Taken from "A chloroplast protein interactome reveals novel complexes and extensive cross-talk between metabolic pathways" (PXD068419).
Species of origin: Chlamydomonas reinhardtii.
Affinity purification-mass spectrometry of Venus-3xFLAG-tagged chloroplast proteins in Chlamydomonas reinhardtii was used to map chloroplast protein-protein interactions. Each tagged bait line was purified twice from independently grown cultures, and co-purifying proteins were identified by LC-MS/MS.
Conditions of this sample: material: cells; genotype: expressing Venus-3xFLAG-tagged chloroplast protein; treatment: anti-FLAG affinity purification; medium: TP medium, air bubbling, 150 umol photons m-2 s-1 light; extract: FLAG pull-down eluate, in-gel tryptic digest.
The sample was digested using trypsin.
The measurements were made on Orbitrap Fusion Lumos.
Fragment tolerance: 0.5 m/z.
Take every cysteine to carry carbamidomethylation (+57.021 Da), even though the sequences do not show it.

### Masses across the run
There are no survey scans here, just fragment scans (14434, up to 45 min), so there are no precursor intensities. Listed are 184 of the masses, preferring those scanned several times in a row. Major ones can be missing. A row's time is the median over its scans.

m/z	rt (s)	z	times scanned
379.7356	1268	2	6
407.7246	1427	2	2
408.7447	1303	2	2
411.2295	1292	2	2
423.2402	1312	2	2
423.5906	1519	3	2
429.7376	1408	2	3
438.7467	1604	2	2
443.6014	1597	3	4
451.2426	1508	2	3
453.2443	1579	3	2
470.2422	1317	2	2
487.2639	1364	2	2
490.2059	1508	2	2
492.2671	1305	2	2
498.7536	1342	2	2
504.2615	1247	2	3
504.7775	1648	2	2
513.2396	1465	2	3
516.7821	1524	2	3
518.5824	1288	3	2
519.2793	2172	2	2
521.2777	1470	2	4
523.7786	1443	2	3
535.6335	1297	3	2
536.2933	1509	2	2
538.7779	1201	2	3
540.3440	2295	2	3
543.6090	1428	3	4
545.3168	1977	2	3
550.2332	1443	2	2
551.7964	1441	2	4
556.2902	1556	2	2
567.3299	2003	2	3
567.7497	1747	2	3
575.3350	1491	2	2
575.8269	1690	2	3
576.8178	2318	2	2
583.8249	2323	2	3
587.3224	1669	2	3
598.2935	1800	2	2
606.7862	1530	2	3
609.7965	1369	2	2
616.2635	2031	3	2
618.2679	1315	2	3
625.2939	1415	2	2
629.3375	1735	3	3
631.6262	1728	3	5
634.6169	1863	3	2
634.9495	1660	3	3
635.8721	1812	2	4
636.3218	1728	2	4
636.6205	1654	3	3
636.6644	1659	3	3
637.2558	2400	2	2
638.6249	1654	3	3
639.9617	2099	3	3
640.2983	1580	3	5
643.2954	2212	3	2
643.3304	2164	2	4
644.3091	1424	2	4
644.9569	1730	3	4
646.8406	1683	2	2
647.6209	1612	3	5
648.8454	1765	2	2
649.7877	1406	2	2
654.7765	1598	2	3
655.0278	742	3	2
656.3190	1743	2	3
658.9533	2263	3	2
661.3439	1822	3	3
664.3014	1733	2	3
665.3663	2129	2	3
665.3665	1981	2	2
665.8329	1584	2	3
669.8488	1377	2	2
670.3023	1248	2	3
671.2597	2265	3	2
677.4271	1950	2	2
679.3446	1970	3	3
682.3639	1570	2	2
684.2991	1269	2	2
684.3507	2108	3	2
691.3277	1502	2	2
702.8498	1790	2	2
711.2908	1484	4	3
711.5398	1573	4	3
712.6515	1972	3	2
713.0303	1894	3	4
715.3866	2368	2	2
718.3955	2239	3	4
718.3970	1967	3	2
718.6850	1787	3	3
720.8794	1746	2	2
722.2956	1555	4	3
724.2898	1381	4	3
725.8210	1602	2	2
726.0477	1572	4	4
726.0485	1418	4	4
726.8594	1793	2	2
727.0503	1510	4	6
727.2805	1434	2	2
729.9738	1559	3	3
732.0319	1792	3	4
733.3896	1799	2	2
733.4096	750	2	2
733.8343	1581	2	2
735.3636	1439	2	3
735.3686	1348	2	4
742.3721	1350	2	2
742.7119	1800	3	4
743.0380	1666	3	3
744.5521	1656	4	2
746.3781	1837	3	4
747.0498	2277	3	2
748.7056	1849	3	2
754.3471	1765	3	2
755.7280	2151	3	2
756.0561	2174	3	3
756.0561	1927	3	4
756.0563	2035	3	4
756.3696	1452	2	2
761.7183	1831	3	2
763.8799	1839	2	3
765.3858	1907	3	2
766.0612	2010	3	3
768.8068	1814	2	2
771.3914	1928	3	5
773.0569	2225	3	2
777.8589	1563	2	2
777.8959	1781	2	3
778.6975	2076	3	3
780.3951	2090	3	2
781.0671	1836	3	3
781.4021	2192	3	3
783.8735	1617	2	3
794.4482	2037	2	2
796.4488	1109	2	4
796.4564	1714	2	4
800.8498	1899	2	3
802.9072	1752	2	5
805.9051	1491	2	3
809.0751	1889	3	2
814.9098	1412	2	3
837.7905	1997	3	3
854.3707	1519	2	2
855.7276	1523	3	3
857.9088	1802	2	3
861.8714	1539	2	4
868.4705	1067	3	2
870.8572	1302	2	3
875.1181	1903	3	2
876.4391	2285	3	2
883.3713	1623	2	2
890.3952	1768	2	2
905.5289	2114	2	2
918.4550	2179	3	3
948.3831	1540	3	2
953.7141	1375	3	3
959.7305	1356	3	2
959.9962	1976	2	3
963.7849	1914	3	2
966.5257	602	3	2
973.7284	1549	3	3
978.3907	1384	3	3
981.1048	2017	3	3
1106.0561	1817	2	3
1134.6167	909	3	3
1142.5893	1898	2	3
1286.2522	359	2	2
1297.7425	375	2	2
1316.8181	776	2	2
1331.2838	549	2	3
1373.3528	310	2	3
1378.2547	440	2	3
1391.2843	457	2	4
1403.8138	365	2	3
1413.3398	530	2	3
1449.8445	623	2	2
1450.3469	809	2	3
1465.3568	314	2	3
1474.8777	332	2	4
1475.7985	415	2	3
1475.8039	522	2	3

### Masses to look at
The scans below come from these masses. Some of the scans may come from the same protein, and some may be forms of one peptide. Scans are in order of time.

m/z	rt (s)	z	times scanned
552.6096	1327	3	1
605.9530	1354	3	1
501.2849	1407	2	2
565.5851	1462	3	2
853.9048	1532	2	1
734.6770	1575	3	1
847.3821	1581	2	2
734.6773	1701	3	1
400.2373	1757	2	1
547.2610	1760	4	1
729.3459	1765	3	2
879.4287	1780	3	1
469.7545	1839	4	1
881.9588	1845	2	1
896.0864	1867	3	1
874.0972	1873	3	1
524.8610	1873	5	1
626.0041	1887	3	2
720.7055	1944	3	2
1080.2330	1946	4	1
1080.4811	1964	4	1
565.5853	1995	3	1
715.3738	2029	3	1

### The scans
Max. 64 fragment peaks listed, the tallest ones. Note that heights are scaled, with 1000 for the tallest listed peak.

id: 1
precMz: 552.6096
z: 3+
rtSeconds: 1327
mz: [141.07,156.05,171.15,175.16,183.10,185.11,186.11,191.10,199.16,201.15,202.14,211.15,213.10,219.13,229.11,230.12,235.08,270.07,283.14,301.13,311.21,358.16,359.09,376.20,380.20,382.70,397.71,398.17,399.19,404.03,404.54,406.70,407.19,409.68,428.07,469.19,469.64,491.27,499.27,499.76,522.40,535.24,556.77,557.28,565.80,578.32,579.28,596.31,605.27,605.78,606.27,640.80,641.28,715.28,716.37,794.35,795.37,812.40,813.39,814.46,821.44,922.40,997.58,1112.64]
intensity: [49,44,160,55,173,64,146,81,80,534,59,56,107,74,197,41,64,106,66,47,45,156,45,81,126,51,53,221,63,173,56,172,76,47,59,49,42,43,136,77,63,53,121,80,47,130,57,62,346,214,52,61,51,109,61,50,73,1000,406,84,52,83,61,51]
Matched peaks:
175.16,y1
201.15,a2
211.15,b2-H2O
229.11,b2
358.16,b3-H2O or y6++
376.20,b3
404.03,y11+++
406.70,y7++
491.27,y4
499.27,y9++
556.77,y10++
578.32,y5
579.28,y5 M+1
596.31,y11-H2O++
605.27,y11++
640.80,y12++
715.28,y6
794.35,y7-H2O
795.37,y7-NH3
812.40,y7
813.39,y7 M+1
997.58,y9
1112.64,y10
Ranking: {"EVFAPDGKPHSTNTR": "confident"}
Protein: Glutamine synthetase, chloroplastic (GLN2, Q42689)

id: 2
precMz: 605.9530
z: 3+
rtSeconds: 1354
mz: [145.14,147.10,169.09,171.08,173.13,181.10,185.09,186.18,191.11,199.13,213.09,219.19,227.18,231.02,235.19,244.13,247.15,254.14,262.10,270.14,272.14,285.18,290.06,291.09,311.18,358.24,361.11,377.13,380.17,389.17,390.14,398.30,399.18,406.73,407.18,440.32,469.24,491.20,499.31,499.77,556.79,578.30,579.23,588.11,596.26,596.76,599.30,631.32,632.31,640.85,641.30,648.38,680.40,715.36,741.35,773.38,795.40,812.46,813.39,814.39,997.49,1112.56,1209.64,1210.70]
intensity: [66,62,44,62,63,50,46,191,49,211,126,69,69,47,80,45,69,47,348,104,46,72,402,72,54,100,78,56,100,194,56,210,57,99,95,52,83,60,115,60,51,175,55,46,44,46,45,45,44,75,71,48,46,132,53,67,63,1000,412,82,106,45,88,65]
Compared with scan 1, this peptide measures about 160.03 Da heavier. Shared peaks include scan 1's y6, y7, y7++, y9, y9++, y10, y10++ and y12++. Shifted by that mass: that scan's b2 to 389.17 (b3 here).
Matched peaks:
262.10,a2
272.14,b2-H2O
290.06,b2
358.24,y6++
361.11,a3
389.17,b3
406.73,y7++
491.20,y4
499.31,y9++
556.79,y10++
578.30,y5
640.85,y12++
715.36,y6
795.40,y7-NH3
812.46,y7
813.39,y7 M+1
997.49,y9
1112.56,y10
1209.64,y11
1210.70,y11 M+1
Ranking: {"CEVFAPDGKPHSTNTR": "confident"}
Protein: Glutamine synthetase, chloroplastic (GLN2, Q42689)

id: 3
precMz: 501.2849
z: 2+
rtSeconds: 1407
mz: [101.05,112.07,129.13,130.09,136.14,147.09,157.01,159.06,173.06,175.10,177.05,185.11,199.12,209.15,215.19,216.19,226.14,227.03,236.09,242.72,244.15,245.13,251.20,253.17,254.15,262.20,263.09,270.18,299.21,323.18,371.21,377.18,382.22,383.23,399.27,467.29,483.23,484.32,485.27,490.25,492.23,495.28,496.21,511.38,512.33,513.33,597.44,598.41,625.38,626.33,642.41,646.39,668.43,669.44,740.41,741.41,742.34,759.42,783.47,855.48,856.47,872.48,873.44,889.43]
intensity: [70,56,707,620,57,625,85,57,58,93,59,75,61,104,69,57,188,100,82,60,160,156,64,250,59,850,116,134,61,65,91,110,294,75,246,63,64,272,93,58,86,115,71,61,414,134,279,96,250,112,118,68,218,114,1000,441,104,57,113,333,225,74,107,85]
Matched peaks:
129.13,y1-H2O
147.09,y1
244.15,y2-H2O
253.17,b2-NH3
262.20,y2
270.18,b2
371.21,a3
377.18,y3
382.22,b3-NH3
383.23,b3-NH3 M+1
399.27,b3
484.32,a4
490.25,y4
492.23,parent-H2O++
495.28,b4-NH3
512.33,b4
513.33,b4 M+1
597.44,a5
625.38,b5
626.33,b5 M+1
740.41,b6
741.41,b6 M+1
855.48,b7
856.47,b7 M+1
Ranking: {"LREIIDDK": "confident"}
Protein: Glutamine synthetase, chloroplastic (GLN2, Q42689)

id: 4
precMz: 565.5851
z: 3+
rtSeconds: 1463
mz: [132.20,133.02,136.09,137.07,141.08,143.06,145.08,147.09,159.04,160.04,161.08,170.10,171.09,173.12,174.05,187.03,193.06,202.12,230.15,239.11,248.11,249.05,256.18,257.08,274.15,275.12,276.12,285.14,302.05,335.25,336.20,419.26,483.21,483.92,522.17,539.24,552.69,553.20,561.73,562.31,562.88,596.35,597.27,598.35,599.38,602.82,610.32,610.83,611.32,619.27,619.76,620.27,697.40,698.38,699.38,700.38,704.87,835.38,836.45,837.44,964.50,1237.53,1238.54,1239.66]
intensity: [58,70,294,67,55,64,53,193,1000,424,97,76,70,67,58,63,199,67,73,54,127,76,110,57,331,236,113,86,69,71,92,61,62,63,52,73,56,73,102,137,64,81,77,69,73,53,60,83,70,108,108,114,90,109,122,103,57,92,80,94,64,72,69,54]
Matched peaks:
141.08,b2-H2O
147.09,y1
230.15,y2-H2O
248.11,y2
274.15,b3
335.25,y3
561.73,y11++
698.38,y6
835.38,y7
Ranking: {"TGDWNGTGAHTN[Deamidated]FSTK": "possible", "TGDWN[Deamidated]GTGAHTNFSTK": "unlikely"}
Positional isomers that this scan does not fully resolve.
Protein: Glutamine synthetase, chloroplastic (GLN2, Q42689), if the peptide is right

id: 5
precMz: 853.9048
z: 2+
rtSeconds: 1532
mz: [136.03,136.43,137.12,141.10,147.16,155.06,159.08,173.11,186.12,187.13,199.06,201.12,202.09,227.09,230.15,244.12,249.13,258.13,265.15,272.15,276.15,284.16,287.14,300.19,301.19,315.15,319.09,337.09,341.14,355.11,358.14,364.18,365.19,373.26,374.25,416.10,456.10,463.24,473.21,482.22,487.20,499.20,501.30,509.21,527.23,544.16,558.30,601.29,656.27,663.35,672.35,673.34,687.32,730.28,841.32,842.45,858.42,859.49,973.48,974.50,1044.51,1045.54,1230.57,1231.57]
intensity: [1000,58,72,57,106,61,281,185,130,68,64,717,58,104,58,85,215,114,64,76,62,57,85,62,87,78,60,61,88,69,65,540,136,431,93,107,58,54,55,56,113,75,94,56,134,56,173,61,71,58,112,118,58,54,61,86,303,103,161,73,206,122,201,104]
Matched peaks:
136.03,imm(Y)
147.16,y1
159.08,imm(W)
173.11,a2
201.12,b2
258.13,y2-H2O
276.15,y2
364.18,b3
365.19,b3 M+1
373.26,y3
374.25,y3 M+1
487.20,y9++
501.30,y4
558.30,y5
663.35,b5
672.35,y12++
687.32,y6
858.42,y8
859.49,y8 M+1
973.48,y9
974.50,y9 M+1
1044.51,y10
1045.54,y10 M+1
1230.57,y11
1231.57,y11 M+1
Ranking: {"AEYIWADGNEGKPEK": "confident"}
Protein: Glutamine synthetase, chloroplastic (GLN2, Q42689)

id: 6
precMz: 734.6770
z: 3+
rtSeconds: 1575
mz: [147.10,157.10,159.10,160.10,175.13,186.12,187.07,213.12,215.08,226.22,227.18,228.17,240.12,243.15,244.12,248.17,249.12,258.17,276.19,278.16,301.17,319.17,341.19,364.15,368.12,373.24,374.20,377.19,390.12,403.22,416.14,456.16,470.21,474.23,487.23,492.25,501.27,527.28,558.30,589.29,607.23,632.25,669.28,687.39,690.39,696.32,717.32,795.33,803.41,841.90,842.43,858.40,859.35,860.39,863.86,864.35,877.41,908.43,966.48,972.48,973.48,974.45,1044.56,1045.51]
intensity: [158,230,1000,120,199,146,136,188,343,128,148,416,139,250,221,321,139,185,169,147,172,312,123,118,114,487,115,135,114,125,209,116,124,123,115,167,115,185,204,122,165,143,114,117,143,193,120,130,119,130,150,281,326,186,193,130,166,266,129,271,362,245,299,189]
Compared with scan 5, the neutral mass is about 495.21 Da heavier. Recurring here: that scan's y2, y3, y4, y5, y6, y8, y9 and y10. Shifted by that mass: scan 5's b2 to 696.32 (b6 here), b3 to 859.35 (b7 here).
Matched peaks:
147.10,y1
159.10,imm(W)
258.17,y2-H2O
276.19,y2
368.12,b3
373.24,y3
374.20,y3 M+1
487.23,y9++ or b8++
501.27,y4
558.30,y5
687.39,y6
696.32,b6
842.43,b15-H2O++ or b7-NH3
858.40,y8
859.35,b7
860.39,b7 M+1
972.48,b8
973.48,y9
974.45,y9 M+1
1044.56,y10
1045.51,y10 M+1
Ranking: {"YGM[Oxidation]KAEYIWADGNEGKPEK": "confident"}
Protein: a variant or close relative of Glutamine synthetase, chloroplastic (GLN2, Q42689)

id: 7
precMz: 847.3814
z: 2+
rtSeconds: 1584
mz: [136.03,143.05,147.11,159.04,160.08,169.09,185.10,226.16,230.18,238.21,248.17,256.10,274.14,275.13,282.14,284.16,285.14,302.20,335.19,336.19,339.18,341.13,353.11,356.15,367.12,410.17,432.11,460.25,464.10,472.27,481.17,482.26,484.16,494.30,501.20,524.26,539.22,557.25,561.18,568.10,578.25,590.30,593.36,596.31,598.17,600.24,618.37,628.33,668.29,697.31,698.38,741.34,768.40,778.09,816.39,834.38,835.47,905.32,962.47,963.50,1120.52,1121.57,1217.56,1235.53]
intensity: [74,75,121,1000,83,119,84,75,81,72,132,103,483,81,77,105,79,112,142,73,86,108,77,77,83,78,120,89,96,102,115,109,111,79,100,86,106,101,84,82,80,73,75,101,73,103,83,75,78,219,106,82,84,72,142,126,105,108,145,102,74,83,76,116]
Matched peaks:
147.11,y1
230.18,y2-H2O
248.17,y2
256.10,b3-H2O
274.14,b3
335.19,y3
432.11,a4
460.25,b4
482.26,y4
557.25,b5-NH3
578.25,y5-H2O
596.31,y5
697.31,y6
698.38,y6 M+1
768.40,y14++
816.39,y7-H2O
834.38,y7
905.32,y8
962.47,y9
963.50,y9 M+1
1120.52,y11
1217.56,y12-NH3
Ranking: {"TGDWNGTGAHTNFSTK": "confident"}
Protein: Glutamine synthetase, chloroplastic (GLN2, Q42689)

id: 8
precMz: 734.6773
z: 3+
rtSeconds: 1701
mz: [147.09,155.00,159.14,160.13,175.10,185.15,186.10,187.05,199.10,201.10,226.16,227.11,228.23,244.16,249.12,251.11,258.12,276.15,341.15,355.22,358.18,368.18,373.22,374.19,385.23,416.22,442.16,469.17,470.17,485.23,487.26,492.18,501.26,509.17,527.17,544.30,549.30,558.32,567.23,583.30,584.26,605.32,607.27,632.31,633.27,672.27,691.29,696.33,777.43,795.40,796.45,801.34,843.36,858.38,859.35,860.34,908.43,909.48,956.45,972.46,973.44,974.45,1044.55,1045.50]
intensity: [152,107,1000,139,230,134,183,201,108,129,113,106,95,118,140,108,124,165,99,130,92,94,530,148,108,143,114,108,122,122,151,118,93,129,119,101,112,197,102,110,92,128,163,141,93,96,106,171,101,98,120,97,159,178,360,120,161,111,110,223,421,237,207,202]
The same precursor as scan 6, but 2 min later. Recurring here: scan 6's y1, y2, y3, y4, y5, y8, y9 and y10.
Matched peaks:
147.09,y1
159.14,imm(W)
251.11,y4++
258.12,y2-H2O
276.15,y2
355.22,y3-H2O
368.18,b3
373.22,y3
374.19,y3 M+1
501.26,y4
558.32,y5
567.23,b5
696.33,b6
801.34,y7
858.38,y8
859.35,b7
860.34,b7 M+1
956.45,y9-NH3
972.46,b8
973.44,y9
974.45,y9 M+1
1044.55,y10
Ranking: {"YGM[Oxidation]KAEYIWADGNEGKPEK": "confident"}
Protein: a variant or close relative of Glutamine synthetase, chloroplastic (GLN2, Q42689)

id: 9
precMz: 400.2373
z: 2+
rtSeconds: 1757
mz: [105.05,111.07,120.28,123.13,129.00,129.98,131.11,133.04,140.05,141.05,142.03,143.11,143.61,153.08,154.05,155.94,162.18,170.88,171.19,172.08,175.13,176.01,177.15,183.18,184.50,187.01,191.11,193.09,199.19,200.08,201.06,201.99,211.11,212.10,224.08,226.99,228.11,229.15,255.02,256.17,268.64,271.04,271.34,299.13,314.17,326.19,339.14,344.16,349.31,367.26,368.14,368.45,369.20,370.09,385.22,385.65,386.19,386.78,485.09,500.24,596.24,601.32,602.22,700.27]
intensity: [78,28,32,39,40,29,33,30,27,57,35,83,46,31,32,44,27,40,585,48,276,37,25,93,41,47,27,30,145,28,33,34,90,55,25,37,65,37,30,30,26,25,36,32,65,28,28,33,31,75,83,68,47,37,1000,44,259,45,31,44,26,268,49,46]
Matched peaks:
171.19,a2
175.13,y1
199.19,b2
367.26,y3-H2O
368.14,y3-NH3
385.22,y3
500.24,y4
601.32,y5
602.22,y5 M+1
Ranking: {"VVTDPIR": "probable"}
Protein: Glutamine synthetase, chloroplastic (GLN2, Q42689)

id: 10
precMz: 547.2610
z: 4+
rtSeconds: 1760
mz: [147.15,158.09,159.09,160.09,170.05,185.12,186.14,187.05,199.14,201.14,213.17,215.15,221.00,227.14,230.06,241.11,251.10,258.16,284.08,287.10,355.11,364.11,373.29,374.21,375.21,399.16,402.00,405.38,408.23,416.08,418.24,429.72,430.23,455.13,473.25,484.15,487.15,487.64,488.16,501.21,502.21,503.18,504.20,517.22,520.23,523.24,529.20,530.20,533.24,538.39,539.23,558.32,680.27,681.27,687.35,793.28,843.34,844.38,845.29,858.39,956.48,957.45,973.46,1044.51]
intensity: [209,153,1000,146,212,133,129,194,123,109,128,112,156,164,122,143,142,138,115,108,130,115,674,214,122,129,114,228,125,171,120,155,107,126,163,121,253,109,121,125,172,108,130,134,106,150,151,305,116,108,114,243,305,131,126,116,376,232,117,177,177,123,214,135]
Compared with scan 6, this peptide measures about 15.99 Da lighter. The peaks in common include scan 6's y1, y3, y4, y5, y6, y8, y9 and y10. Shifted by that mass: that scan's b6 to 680.27, b8 to 956.48.
Matched peaks:
147.15,y1
159.09,imm(W)
221.00,b2
258.16,y2-H2O
373.29,y3
374.21,y3 M+1
429.72,y8++
487.15,y9++
501.21,y4
523.24,a5 or y10++
533.24,b5-H2O
558.32,y5
680.27,b6
681.27,b6 M+1
687.35,y6
843.34,b7 or b15++
858.39,y8
956.48,b8
957.45,b8 M+1
973.46,y9
1044.51,y10
Ranking: {"YGMKAEYIWADGNEGKPEK": "confident"}
Protein: a variant or close relative of Glutamine synthetase, chloroplastic (GLN2, Q42689)

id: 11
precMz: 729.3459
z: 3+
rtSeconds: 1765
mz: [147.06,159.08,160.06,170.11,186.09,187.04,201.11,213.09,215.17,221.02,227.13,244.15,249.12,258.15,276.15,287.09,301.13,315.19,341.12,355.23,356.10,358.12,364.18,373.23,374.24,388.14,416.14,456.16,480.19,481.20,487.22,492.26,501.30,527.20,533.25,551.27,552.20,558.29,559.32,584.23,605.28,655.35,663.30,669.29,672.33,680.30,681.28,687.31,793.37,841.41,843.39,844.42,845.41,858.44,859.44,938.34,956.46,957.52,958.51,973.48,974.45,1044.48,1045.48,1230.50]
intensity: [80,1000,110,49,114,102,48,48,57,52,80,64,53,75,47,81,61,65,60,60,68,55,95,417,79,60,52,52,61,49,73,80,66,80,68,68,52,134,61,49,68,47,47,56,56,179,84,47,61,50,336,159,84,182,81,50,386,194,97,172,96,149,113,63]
Same neutral mass as scan 10, at another charge and at about the same time. The peaks in common include that scan's y3, y4, y5, y6, y8, y9, y9++ and y10.
Matched peaks:
147.06,y1
159.08,imm(W)
221.02,b2
258.15,y2-H2O
276.15,y2
355.23,y3-H2O
373.23,y3
374.24,y3 M+1
480.19,b4
487.22,y9++
501.30,y4
533.25,b5-H2O
551.27,b5
558.29,y5
559.32,y5 M+1
672.33,y12++
680.30,b6
681.28,b6 M+1
687.31,y6
841.41,y8-NH3
843.39,b7 or b15++
858.44,y8
859.44,y8 M+1
956.46,b8
957.52,b8 M+1
973.48,y9
974.45,y9 M+1
1044.48,y10
1045.48,y10 M+1
1230.50,y11
Ranking: {"YGMKAEYIWADGNEGKPEK": "confident"}
Protein: a variant or close relative of Glutamine synthetase, chloroplastic (GLN2, Q42689)

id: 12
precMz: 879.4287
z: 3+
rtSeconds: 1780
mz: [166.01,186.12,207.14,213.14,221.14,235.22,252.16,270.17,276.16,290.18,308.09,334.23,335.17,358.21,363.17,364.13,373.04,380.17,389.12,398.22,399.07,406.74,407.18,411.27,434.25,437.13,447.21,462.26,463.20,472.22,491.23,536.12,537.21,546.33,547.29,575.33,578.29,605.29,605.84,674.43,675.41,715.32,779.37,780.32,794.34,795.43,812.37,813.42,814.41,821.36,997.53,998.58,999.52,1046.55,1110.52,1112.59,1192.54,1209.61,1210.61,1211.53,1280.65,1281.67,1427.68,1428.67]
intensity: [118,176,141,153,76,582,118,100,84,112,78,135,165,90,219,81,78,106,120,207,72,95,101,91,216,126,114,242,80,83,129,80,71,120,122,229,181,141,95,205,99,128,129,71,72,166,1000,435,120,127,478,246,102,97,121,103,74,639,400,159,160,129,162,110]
Compared with scan 2, this peptide measures about 820.43 Da heavier. The peaks in common include that scan's y4, y5, y6, y6++, y7, y7++, y9 and y10. Moved by the same mass: that scan's b2 to 1110.52 (b10 here).
Matched peaks:
276.16,y2
335.17,a4
358.21,y6++
363.17,b4
373.04,y3-NH3
406.74,y7++
411.27,b8++
434.25,a5
462.26,b5
463.20,b5 M+1
491.23,y4
575.33,b6
578.29,y5
605.29,b11++ or y11++
674.43,b7
675.41,b7 M+1
715.32,y6
794.34,y7-H2O
795.43,y7-NH3
812.37,y7
813.42,y7 M+1
821.36,b8
997.53,y9
998.58,y9 M+1
1110.52,b10
1112.59,y10
1209.61,y11 or b11
1280.65,y12
1281.67,y12 M+1
1427.68,y13 or b13
Ranking: {"GAPHVLVM[Oxidation]CEVFAPDGKPHSTNTR": "confident"}
Protein: Glutamine synthetase, chloroplastic (GLN2, Q42689)

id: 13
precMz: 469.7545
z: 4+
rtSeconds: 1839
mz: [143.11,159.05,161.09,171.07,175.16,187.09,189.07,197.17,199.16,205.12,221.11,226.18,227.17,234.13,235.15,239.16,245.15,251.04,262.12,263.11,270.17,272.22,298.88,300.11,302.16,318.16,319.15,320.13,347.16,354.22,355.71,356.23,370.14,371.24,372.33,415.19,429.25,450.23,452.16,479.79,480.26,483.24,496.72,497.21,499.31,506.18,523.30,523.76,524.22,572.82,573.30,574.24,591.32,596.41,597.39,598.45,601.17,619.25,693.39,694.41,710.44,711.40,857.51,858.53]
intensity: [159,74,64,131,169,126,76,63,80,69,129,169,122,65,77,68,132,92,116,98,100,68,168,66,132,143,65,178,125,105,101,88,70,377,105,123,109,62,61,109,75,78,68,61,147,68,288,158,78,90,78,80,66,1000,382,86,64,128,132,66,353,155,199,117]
Matched peaks:
143.11,a2
171.07,b2
175.16,y1
272.22,a3
298.88,y5++
354.22,y3-NH3
355.71,y6++
371.24,y3
372.33,y3 M+1
415.19,b4
429.25,y7++
479.79,y8++
499.31,y4
523.30,y9++
572.82,y10++
591.32,a6
596.41,y5
597.39,y5 M+1
619.25,b6
693.39,y6-NH3
694.41,y6-NH3 M+1
710.44,y6
711.40,y6 M+1
857.51,y7
858.53,y7 M+1
Ranking: {"LGEDFGIVSTFNPKPVR": "confident"}
Protein: Glutamine synthetase, chloroplastic (GLN2, Q42689)

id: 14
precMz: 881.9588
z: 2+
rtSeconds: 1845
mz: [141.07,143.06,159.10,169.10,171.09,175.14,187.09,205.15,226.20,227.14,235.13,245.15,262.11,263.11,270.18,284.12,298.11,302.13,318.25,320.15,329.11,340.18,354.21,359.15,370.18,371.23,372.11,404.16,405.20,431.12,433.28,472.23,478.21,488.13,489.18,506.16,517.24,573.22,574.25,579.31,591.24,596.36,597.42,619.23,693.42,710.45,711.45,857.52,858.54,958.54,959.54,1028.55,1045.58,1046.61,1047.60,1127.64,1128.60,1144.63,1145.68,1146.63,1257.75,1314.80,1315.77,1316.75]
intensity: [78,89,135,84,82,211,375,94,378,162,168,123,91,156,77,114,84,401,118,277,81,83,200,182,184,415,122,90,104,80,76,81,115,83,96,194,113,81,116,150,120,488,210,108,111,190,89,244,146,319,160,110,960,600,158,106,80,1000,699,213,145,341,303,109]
Relative to scan 13, the neutral mass is about 113.09 Da lighter. Shared peaks include scan 13's y1, y3, y5, y6 and y7. Shifted by that mass: that scan's b4 to 302.13 (b3 here), b6 to 506.16 (b5 here).
Matched peaks:
159.10,a2
169.10,b2-H2O
175.14,y1
187.09,b2
284.12,b3-H2O
302.13,b3
354.21,y3-NH3
371.23,y3
372.11,y3 M+1
431.12,b4-H2O
478.21,a5
488.13,b5-H2O
506.16,b5
591.24,a6
596.36,y5
597.42,y5 M+1
619.23,b6
693.42,y6-NH3
710.45,y6
711.45,y6 M+1
857.52,y7
858.54,y7 M+1
958.54,y8
959.54,y8 M+1
1028.55,y9-NH3
1045.58,y9
1046.61,y9 M+1
1127.64,y10-NH3
1128.60,y10-NH3 M+1
1144.63,y10
1145.68,y10 M+1
1257.75,y11
1314.80,y12
1315.77,y12 M+1
Ranking: {"GEDFGIVSTFNPKPVR": "confident"}
Protein: Glutamine synthetase, chloroplastic (GLN2, Q42689)

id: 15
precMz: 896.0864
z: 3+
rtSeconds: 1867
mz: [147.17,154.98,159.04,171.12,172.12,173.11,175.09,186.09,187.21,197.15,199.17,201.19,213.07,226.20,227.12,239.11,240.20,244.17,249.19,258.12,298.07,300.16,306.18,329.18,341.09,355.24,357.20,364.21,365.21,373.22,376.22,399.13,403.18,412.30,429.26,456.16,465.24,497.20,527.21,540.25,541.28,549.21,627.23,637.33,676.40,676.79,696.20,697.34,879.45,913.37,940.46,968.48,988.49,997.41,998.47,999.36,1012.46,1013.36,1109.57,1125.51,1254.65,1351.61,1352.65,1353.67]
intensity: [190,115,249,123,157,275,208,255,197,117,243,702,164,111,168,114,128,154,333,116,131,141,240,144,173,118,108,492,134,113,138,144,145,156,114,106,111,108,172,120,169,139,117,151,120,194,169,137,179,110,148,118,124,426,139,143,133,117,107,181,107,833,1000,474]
Matched peaks:
159.04,imm(W)
173.11,a2
175.09,y1
201.19,b2
306.18,y2
364.21,b3
365.21,b3 M+1
549.21,y4
676.79,y11++
696.20,y5
940.46,y7
997.41,y8
998.47,y8 M+1
1012.46,y18++
1125.51,y9
1254.65,y10
1351.61,y11
Ranking: {"AEYIWADGNEGKPEKGMIFNEMR via the M+1 peak": "confident"}
Protein: Glutamine synthetase, chloroplastic (GLN2, Q42689)

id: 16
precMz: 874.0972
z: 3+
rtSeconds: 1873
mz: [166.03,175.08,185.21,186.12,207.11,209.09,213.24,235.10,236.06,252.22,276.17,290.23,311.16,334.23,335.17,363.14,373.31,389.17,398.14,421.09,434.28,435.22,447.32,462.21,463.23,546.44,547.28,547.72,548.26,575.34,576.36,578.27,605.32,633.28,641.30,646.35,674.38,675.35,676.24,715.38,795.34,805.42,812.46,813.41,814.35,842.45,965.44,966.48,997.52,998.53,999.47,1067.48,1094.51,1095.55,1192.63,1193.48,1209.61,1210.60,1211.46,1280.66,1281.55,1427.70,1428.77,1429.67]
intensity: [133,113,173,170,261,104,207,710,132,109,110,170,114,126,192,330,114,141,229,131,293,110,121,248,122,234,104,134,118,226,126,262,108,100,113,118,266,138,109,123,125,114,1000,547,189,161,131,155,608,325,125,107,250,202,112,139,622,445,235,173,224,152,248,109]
Compared with scan 12, the neutral mass is about 15.99 Da lighter. Shared peaks include that scan's b5, b6, b7, y2, y5, y6, y9 and y12. Moved by the same mass: scan 12's b8 to 805.42, b10 to 1094.51.
Matched peaks:
175.08,y1
276.17,y2
335.17,a4
363.14,b4
434.28,a5
462.21,b5
547.72,b10++
575.34,b6
578.27,y5
605.32,y11++
641.30,y12++
674.38,b7
675.35,b7 M+1
715.38,y6
795.34,y7-NH3
805.42,b8
812.46,y7 or b15++
965.44,b9
997.52,y9
998.53,y9 M+1
1094.51,b10
1193.48,b11
1209.61,y11
1210.60,y11 M+1
1280.66,y12
1427.70,y13
Ranking: {"GAPHVLVMCEVFAPDGKPHSTNTR": "confident"}
Protein: Glutamine synthetase, chloroplastic (GLN2, Q42689)

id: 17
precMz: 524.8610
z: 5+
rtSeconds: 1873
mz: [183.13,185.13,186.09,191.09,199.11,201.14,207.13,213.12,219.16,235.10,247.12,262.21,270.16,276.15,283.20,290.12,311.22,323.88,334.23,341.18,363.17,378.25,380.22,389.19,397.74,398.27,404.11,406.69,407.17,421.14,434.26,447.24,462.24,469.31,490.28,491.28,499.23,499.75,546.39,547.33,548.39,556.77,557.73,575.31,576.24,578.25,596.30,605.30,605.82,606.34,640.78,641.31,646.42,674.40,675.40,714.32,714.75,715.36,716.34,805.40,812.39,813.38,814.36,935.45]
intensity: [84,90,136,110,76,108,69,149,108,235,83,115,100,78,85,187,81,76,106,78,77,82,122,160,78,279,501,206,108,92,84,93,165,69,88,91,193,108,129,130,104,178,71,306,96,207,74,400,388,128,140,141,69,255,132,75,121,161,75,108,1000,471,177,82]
Same neutral mass as scan 16, in a different charge state and at about the same time. Shared peaks include scan 16's b6, b7, b8, y2, y5, y6, y11++ and y12++.
Matched peaks:
276.15,y2
363.17,b4
406.69,y7++
434.26,a5
462.24,b5
491.28,y4
499.23,y9++
556.77,y10++
575.31,b6
576.24,b6 M+1
578.25,y5
605.30,y11++
641.31,y12++
646.42,a7
674.40,b7
675.40,b7 M+1
714.32,y13++
715.36,y6
716.34,y6 M+1
805.40,b8
812.39,y7
813.38,y7 M+1
Ranking: {"GAPHVLVMCEVFAPDGKPHSTNTR": "confident"}
Protein: Glutamine synthetase, chloroplastic (GLN2, Q42689)

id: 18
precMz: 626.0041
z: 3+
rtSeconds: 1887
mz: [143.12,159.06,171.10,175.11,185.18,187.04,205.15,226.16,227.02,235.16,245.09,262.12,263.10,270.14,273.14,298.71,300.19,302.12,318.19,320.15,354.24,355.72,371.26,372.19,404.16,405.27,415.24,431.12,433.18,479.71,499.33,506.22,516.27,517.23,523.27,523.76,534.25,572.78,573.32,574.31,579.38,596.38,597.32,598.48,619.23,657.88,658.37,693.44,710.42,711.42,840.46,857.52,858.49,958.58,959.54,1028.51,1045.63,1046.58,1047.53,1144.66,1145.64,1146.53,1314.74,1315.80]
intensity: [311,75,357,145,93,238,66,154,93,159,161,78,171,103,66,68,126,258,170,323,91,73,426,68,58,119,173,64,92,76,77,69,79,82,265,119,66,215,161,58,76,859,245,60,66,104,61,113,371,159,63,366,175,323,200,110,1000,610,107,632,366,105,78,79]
The same neutral mass as scan 13, at another charge. Recurring here: scan 13's y5, y5++, y6, y6++, y7, y8++, y9++ and y10++.
Matched peaks:
143.12,a2
171.10,b2
175.11,y1
298.71,y5++
300.19,b3
320.15,y8+++
354.24,y3-NH3
355.72,y6++
371.26,y3
372.19,y3 M+1
415.24,b4
479.71,y8++
499.33,y4
523.27,y9++
534.25,a5
572.78,y10++
579.38,y5-NH3
596.38,y5
597.32,y5 M+1
619.23,b6
657.88,y12++
693.44,y6-NH3
710.42,y6
711.42,y6 M+1
840.46,y7-NH3
857.52,y7
858.49,y7 M+1
958.58,y8
959.54,y8 M+1
1045.63,y9
1046.58,y9 M+1
1144.66,y10
1145.64,y10 M+1
1314.74,y12
1315.80,y12 M+1
Ranking: {"LGEDFGIVSTFNPKPVR": "confident"}
Protein: Glutamine synthetase, chloroplastic (GLN2, Q42689)

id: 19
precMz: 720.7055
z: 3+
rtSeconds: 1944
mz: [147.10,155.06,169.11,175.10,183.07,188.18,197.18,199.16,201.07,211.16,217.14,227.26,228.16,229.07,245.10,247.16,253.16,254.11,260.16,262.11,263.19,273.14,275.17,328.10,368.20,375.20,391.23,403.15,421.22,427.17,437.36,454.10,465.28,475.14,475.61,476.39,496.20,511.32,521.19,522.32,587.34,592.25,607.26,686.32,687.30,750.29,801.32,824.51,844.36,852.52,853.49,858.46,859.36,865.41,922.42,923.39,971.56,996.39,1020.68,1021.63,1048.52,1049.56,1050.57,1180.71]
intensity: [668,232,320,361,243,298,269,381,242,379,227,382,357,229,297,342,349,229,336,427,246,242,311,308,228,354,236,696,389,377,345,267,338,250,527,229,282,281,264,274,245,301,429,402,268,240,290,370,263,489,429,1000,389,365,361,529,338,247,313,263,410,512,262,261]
Matched peaks:
175.10,y1
188.18,y3++
245.10,y2-NH3
262.11,y2
375.20,y3
403.15,b3-H2O
421.22,b3
522.32,y4
750.29,y6
844.36,b8
865.41,y7
922.42,y8
Ranking: {"EYQIGPVGPLALGDEVM[Oxidation]LSR": "confident"}
Protein: Glutamine synthetase, chloroplastic (GLN2, Q42689)

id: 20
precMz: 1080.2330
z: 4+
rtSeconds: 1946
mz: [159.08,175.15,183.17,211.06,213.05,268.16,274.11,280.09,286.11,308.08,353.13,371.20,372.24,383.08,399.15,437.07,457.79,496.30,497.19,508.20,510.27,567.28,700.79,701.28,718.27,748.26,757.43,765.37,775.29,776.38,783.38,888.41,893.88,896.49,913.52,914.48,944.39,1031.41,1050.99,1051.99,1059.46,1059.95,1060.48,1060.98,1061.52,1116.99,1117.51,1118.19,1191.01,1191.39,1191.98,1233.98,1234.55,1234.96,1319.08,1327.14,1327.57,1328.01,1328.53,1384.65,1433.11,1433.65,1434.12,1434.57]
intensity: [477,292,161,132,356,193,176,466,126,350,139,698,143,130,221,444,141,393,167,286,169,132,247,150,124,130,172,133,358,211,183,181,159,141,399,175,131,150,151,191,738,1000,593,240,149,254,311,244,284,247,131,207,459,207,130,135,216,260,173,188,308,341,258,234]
Matched peaks:
159.08,imm(W)
175.15,y1
274.11,y2
280.09,a2
308.08,b2
371.20,y3
372.24,y3 M+1
437.07,b3
508.20,b4
510.27,y4-NH3
700.79,y12++ or y20-H2O+++
718.27,b6
765.37,y13++
775.29,b7
776.38,b7 M+1
888.41,b8
896.49,y7-NH3
913.52,y7
914.48,y7 M+1
1031.41,y19++
1059.95,y20++
1117.51,y21++
1191.01,y22++
1234.55,y23++
1327.57,y24++
1384.65,y25++
1433.11,y26++
Ranking: {"CFEAPLGLDASEYPDWSFDGSSTGQAEGNNSDCILRPVR": "confident"}
Protein: Glutamine synthetase, chloroplastic (GLN2, Q42689)

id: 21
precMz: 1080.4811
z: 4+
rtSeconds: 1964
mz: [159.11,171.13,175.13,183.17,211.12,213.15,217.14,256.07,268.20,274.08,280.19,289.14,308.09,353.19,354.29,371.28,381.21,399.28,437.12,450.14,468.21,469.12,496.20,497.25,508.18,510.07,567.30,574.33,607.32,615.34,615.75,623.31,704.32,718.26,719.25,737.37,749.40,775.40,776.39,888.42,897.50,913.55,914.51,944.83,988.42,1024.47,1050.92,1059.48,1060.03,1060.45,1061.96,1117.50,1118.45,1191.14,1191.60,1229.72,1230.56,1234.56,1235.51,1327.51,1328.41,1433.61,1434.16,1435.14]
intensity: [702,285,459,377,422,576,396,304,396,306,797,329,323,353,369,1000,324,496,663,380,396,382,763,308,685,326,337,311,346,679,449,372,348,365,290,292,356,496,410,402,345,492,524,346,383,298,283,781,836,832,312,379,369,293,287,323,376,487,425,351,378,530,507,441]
Against scan 20, the neutral mass is about 0.99 Da heavier. Shared peaks include that scan's y3, y7, y20++, y21++, y22++, y23++, y24++ and y26++.
Matched peaks:
159.11,imm(W)
175.13,y1
274.08,y2
280.19,a2
308.09,b2
371.28,y3
437.12,b3
508.18,b4
718.26,b6
775.40,b7
888.42,b8
913.55,y7
1050.92,y20-H2O++
1060.03,y20++
1117.50,y21++
1191.14,y22++
1229.72,y10
1234.56,y23++
1327.51,y24++
1433.61,y26++
Ranking: {"CFEAPLGLDASEYPDWSFDGSSTGQAEGN[Deamidated]NSDCILRPVR": "possible", "CFEAPLGLDASEYPDWSFDGSSTGQ[Deamidated]AEGNNSDCILRPVR": "unlikely", "CFEAPLGLDASEYPDWSFDGSSTGQAEGNN[Deamidated]SDCILRPVR": "unlikely"}
Positional isomers that this scan does not fully resolve.
Protein: Glutamine synthetase, chloroplastic (GLN2, Q42689)

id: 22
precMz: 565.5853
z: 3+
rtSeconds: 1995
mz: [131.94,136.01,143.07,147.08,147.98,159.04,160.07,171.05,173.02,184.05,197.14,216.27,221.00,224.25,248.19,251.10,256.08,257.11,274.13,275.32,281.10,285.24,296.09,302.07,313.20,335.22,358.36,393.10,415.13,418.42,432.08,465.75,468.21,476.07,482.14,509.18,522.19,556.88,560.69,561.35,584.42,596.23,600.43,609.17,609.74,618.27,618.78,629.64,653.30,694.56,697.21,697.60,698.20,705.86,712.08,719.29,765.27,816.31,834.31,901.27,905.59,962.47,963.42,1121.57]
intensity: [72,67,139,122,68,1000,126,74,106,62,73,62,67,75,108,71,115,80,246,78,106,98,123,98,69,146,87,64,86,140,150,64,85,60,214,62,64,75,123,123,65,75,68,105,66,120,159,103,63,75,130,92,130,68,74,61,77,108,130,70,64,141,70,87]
Against scan 7, this peptide measures about 0.99 Da heavier. Recurring here: scan 7's y2, y3, y4, y5, y6, y7, y8 and y9.
Matched peaks:
147.08,y1
248.19,y2
256.08,b3-H2O
274.13,b3
335.22,y3
432.08,a4
482.14,y4
560.69,y11++
596.23,y5
618.78,y12++
697.21,y6
816.31,y7-H2O
834.31,y7
905.59,y8
962.47,y9
963.42,y9 M+1
Ranking: {"TGDWN[Deamidated]GTGAHTNFSTK": "probable"}
Protein: Glutamine synthetase, chloroplastic (GLN2, Q42689)

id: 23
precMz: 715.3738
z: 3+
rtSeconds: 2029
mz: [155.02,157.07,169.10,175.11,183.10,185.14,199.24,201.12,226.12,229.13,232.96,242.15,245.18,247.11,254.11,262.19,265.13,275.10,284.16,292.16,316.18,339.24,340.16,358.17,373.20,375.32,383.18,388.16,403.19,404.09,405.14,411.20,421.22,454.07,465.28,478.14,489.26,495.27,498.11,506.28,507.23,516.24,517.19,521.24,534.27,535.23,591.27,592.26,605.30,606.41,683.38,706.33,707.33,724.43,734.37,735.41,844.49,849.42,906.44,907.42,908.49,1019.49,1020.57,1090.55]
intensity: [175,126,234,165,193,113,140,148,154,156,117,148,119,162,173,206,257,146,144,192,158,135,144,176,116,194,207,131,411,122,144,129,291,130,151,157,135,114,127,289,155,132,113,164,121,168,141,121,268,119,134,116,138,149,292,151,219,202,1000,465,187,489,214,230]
Against scan 19, the neutral mass is about 16.00 Da lighter. Recurring here: scan 19's b3, b8, y1, y2 and y3. Moved by the same mass: scan 19's y4 to 506.28, y6 to 734.37, y7 to 849.42, y8 to 906.44.
Matched peaks:
157.07,y1-H2O
175.11,y1
262.19,y2
265.13,a2
275.10,b2-H2O
358.17,y3-NH3
375.32,y3
403.19,b3-H2O
404.09,b3-H2O M+1
421.22,b3
489.26,y4-NH3
506.28,y4
516.24,b4-H2O
534.27,b4
591.27,b5
605.30,y5
606.41,y5 M+1
706.33,b14++
734.37,y6
735.41,y6 M+1
844.49,b8
849.42,y7
906.44,y8
907.42,y8 M+1
1019.49,y9
1020.57,y9 M+1
1090.55,y10
Ranking: {"EYQIGPVGPLALGDEVMLSR": "confident"}
Protein: Glutamine synthetase, chloroplastic (GLN2, Q42689)

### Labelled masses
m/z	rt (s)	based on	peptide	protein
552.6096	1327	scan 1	EVFAPDGKPHSTNTR	GLN2
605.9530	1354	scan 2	CEVFAPDGKPHSTNTR	GLN2
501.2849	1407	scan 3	LREIIDDK	GLN2
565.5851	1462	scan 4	TGDWNGTGAHTN[Deamidated]FSTK (uncertain)	GLN2, if the peptide is right
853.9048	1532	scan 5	AEYIWADGNEGKPEK	GLN2
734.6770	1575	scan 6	YGM[Oxidation]KAEYIWADGNEGKPEK	a variant or close relative of GLN2
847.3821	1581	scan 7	TGDWNGTGAHTNFSTK	GLN2
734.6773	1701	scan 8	YGM[Oxidation]KAEYIWADGNEGKPEK	a variant or close relative of GLN2
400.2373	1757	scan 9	VVTDPIR	GLN2
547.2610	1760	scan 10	YGMKAEYIWADGNEGKPEK	a variant or close relative of GLN2
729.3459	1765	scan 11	YGMKAEYIWADGNEGKPEK	a variant or close relative of GLN2
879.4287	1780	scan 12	GAPHVLVM[Oxidation]CEVFAPDGKPHSTNTR	GLN2
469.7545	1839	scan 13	LGEDFGIVSTFNPKPVR	GLN2
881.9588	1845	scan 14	GEDFGIVSTFNPKPVR	GLN2
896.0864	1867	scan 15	AEYIWADGNEGKPEKGMIFNEMR via the M+1 peak	GLN2
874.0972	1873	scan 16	GAPHVLVMCEVFAPDGKPHSTNTR	GLN2
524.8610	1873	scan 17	GAPHVLVMCEVFAPDGKPHSTNTR	GLN2
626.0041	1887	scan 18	LGEDFGIVSTFNPKPVR	GLN2
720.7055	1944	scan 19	EYQIGPVGPLALGDEVM[Oxidation]LSR	GLN2
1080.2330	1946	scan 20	CFEAPLGLDASEYPDWSFDGSSTGQAEGNNSDCILRPVR	GLN2
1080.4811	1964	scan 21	CFEAPLGLDASEYPDWSFDGSSTGQAEGN[Deamidated]NSDCILRPVR (site uncertain)	GLN2
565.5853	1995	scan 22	TGDWN[Deamidated]GTGAHTNFSTK	GLN2
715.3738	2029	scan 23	EYQIGPVGPLALGDEVMLSR	GLN2

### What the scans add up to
- Scans 1, 2, 3, 5, 6, 7, 8, 9, 10, 11, 12, 13, 14, 15, 16, 17, 18, 19, 20, 21, 22 and 23: 13 peptides of Glutamine synthetase, chloroplastic (GLN2, Q42689) or of its close relatives. Scan 4 may belong here too.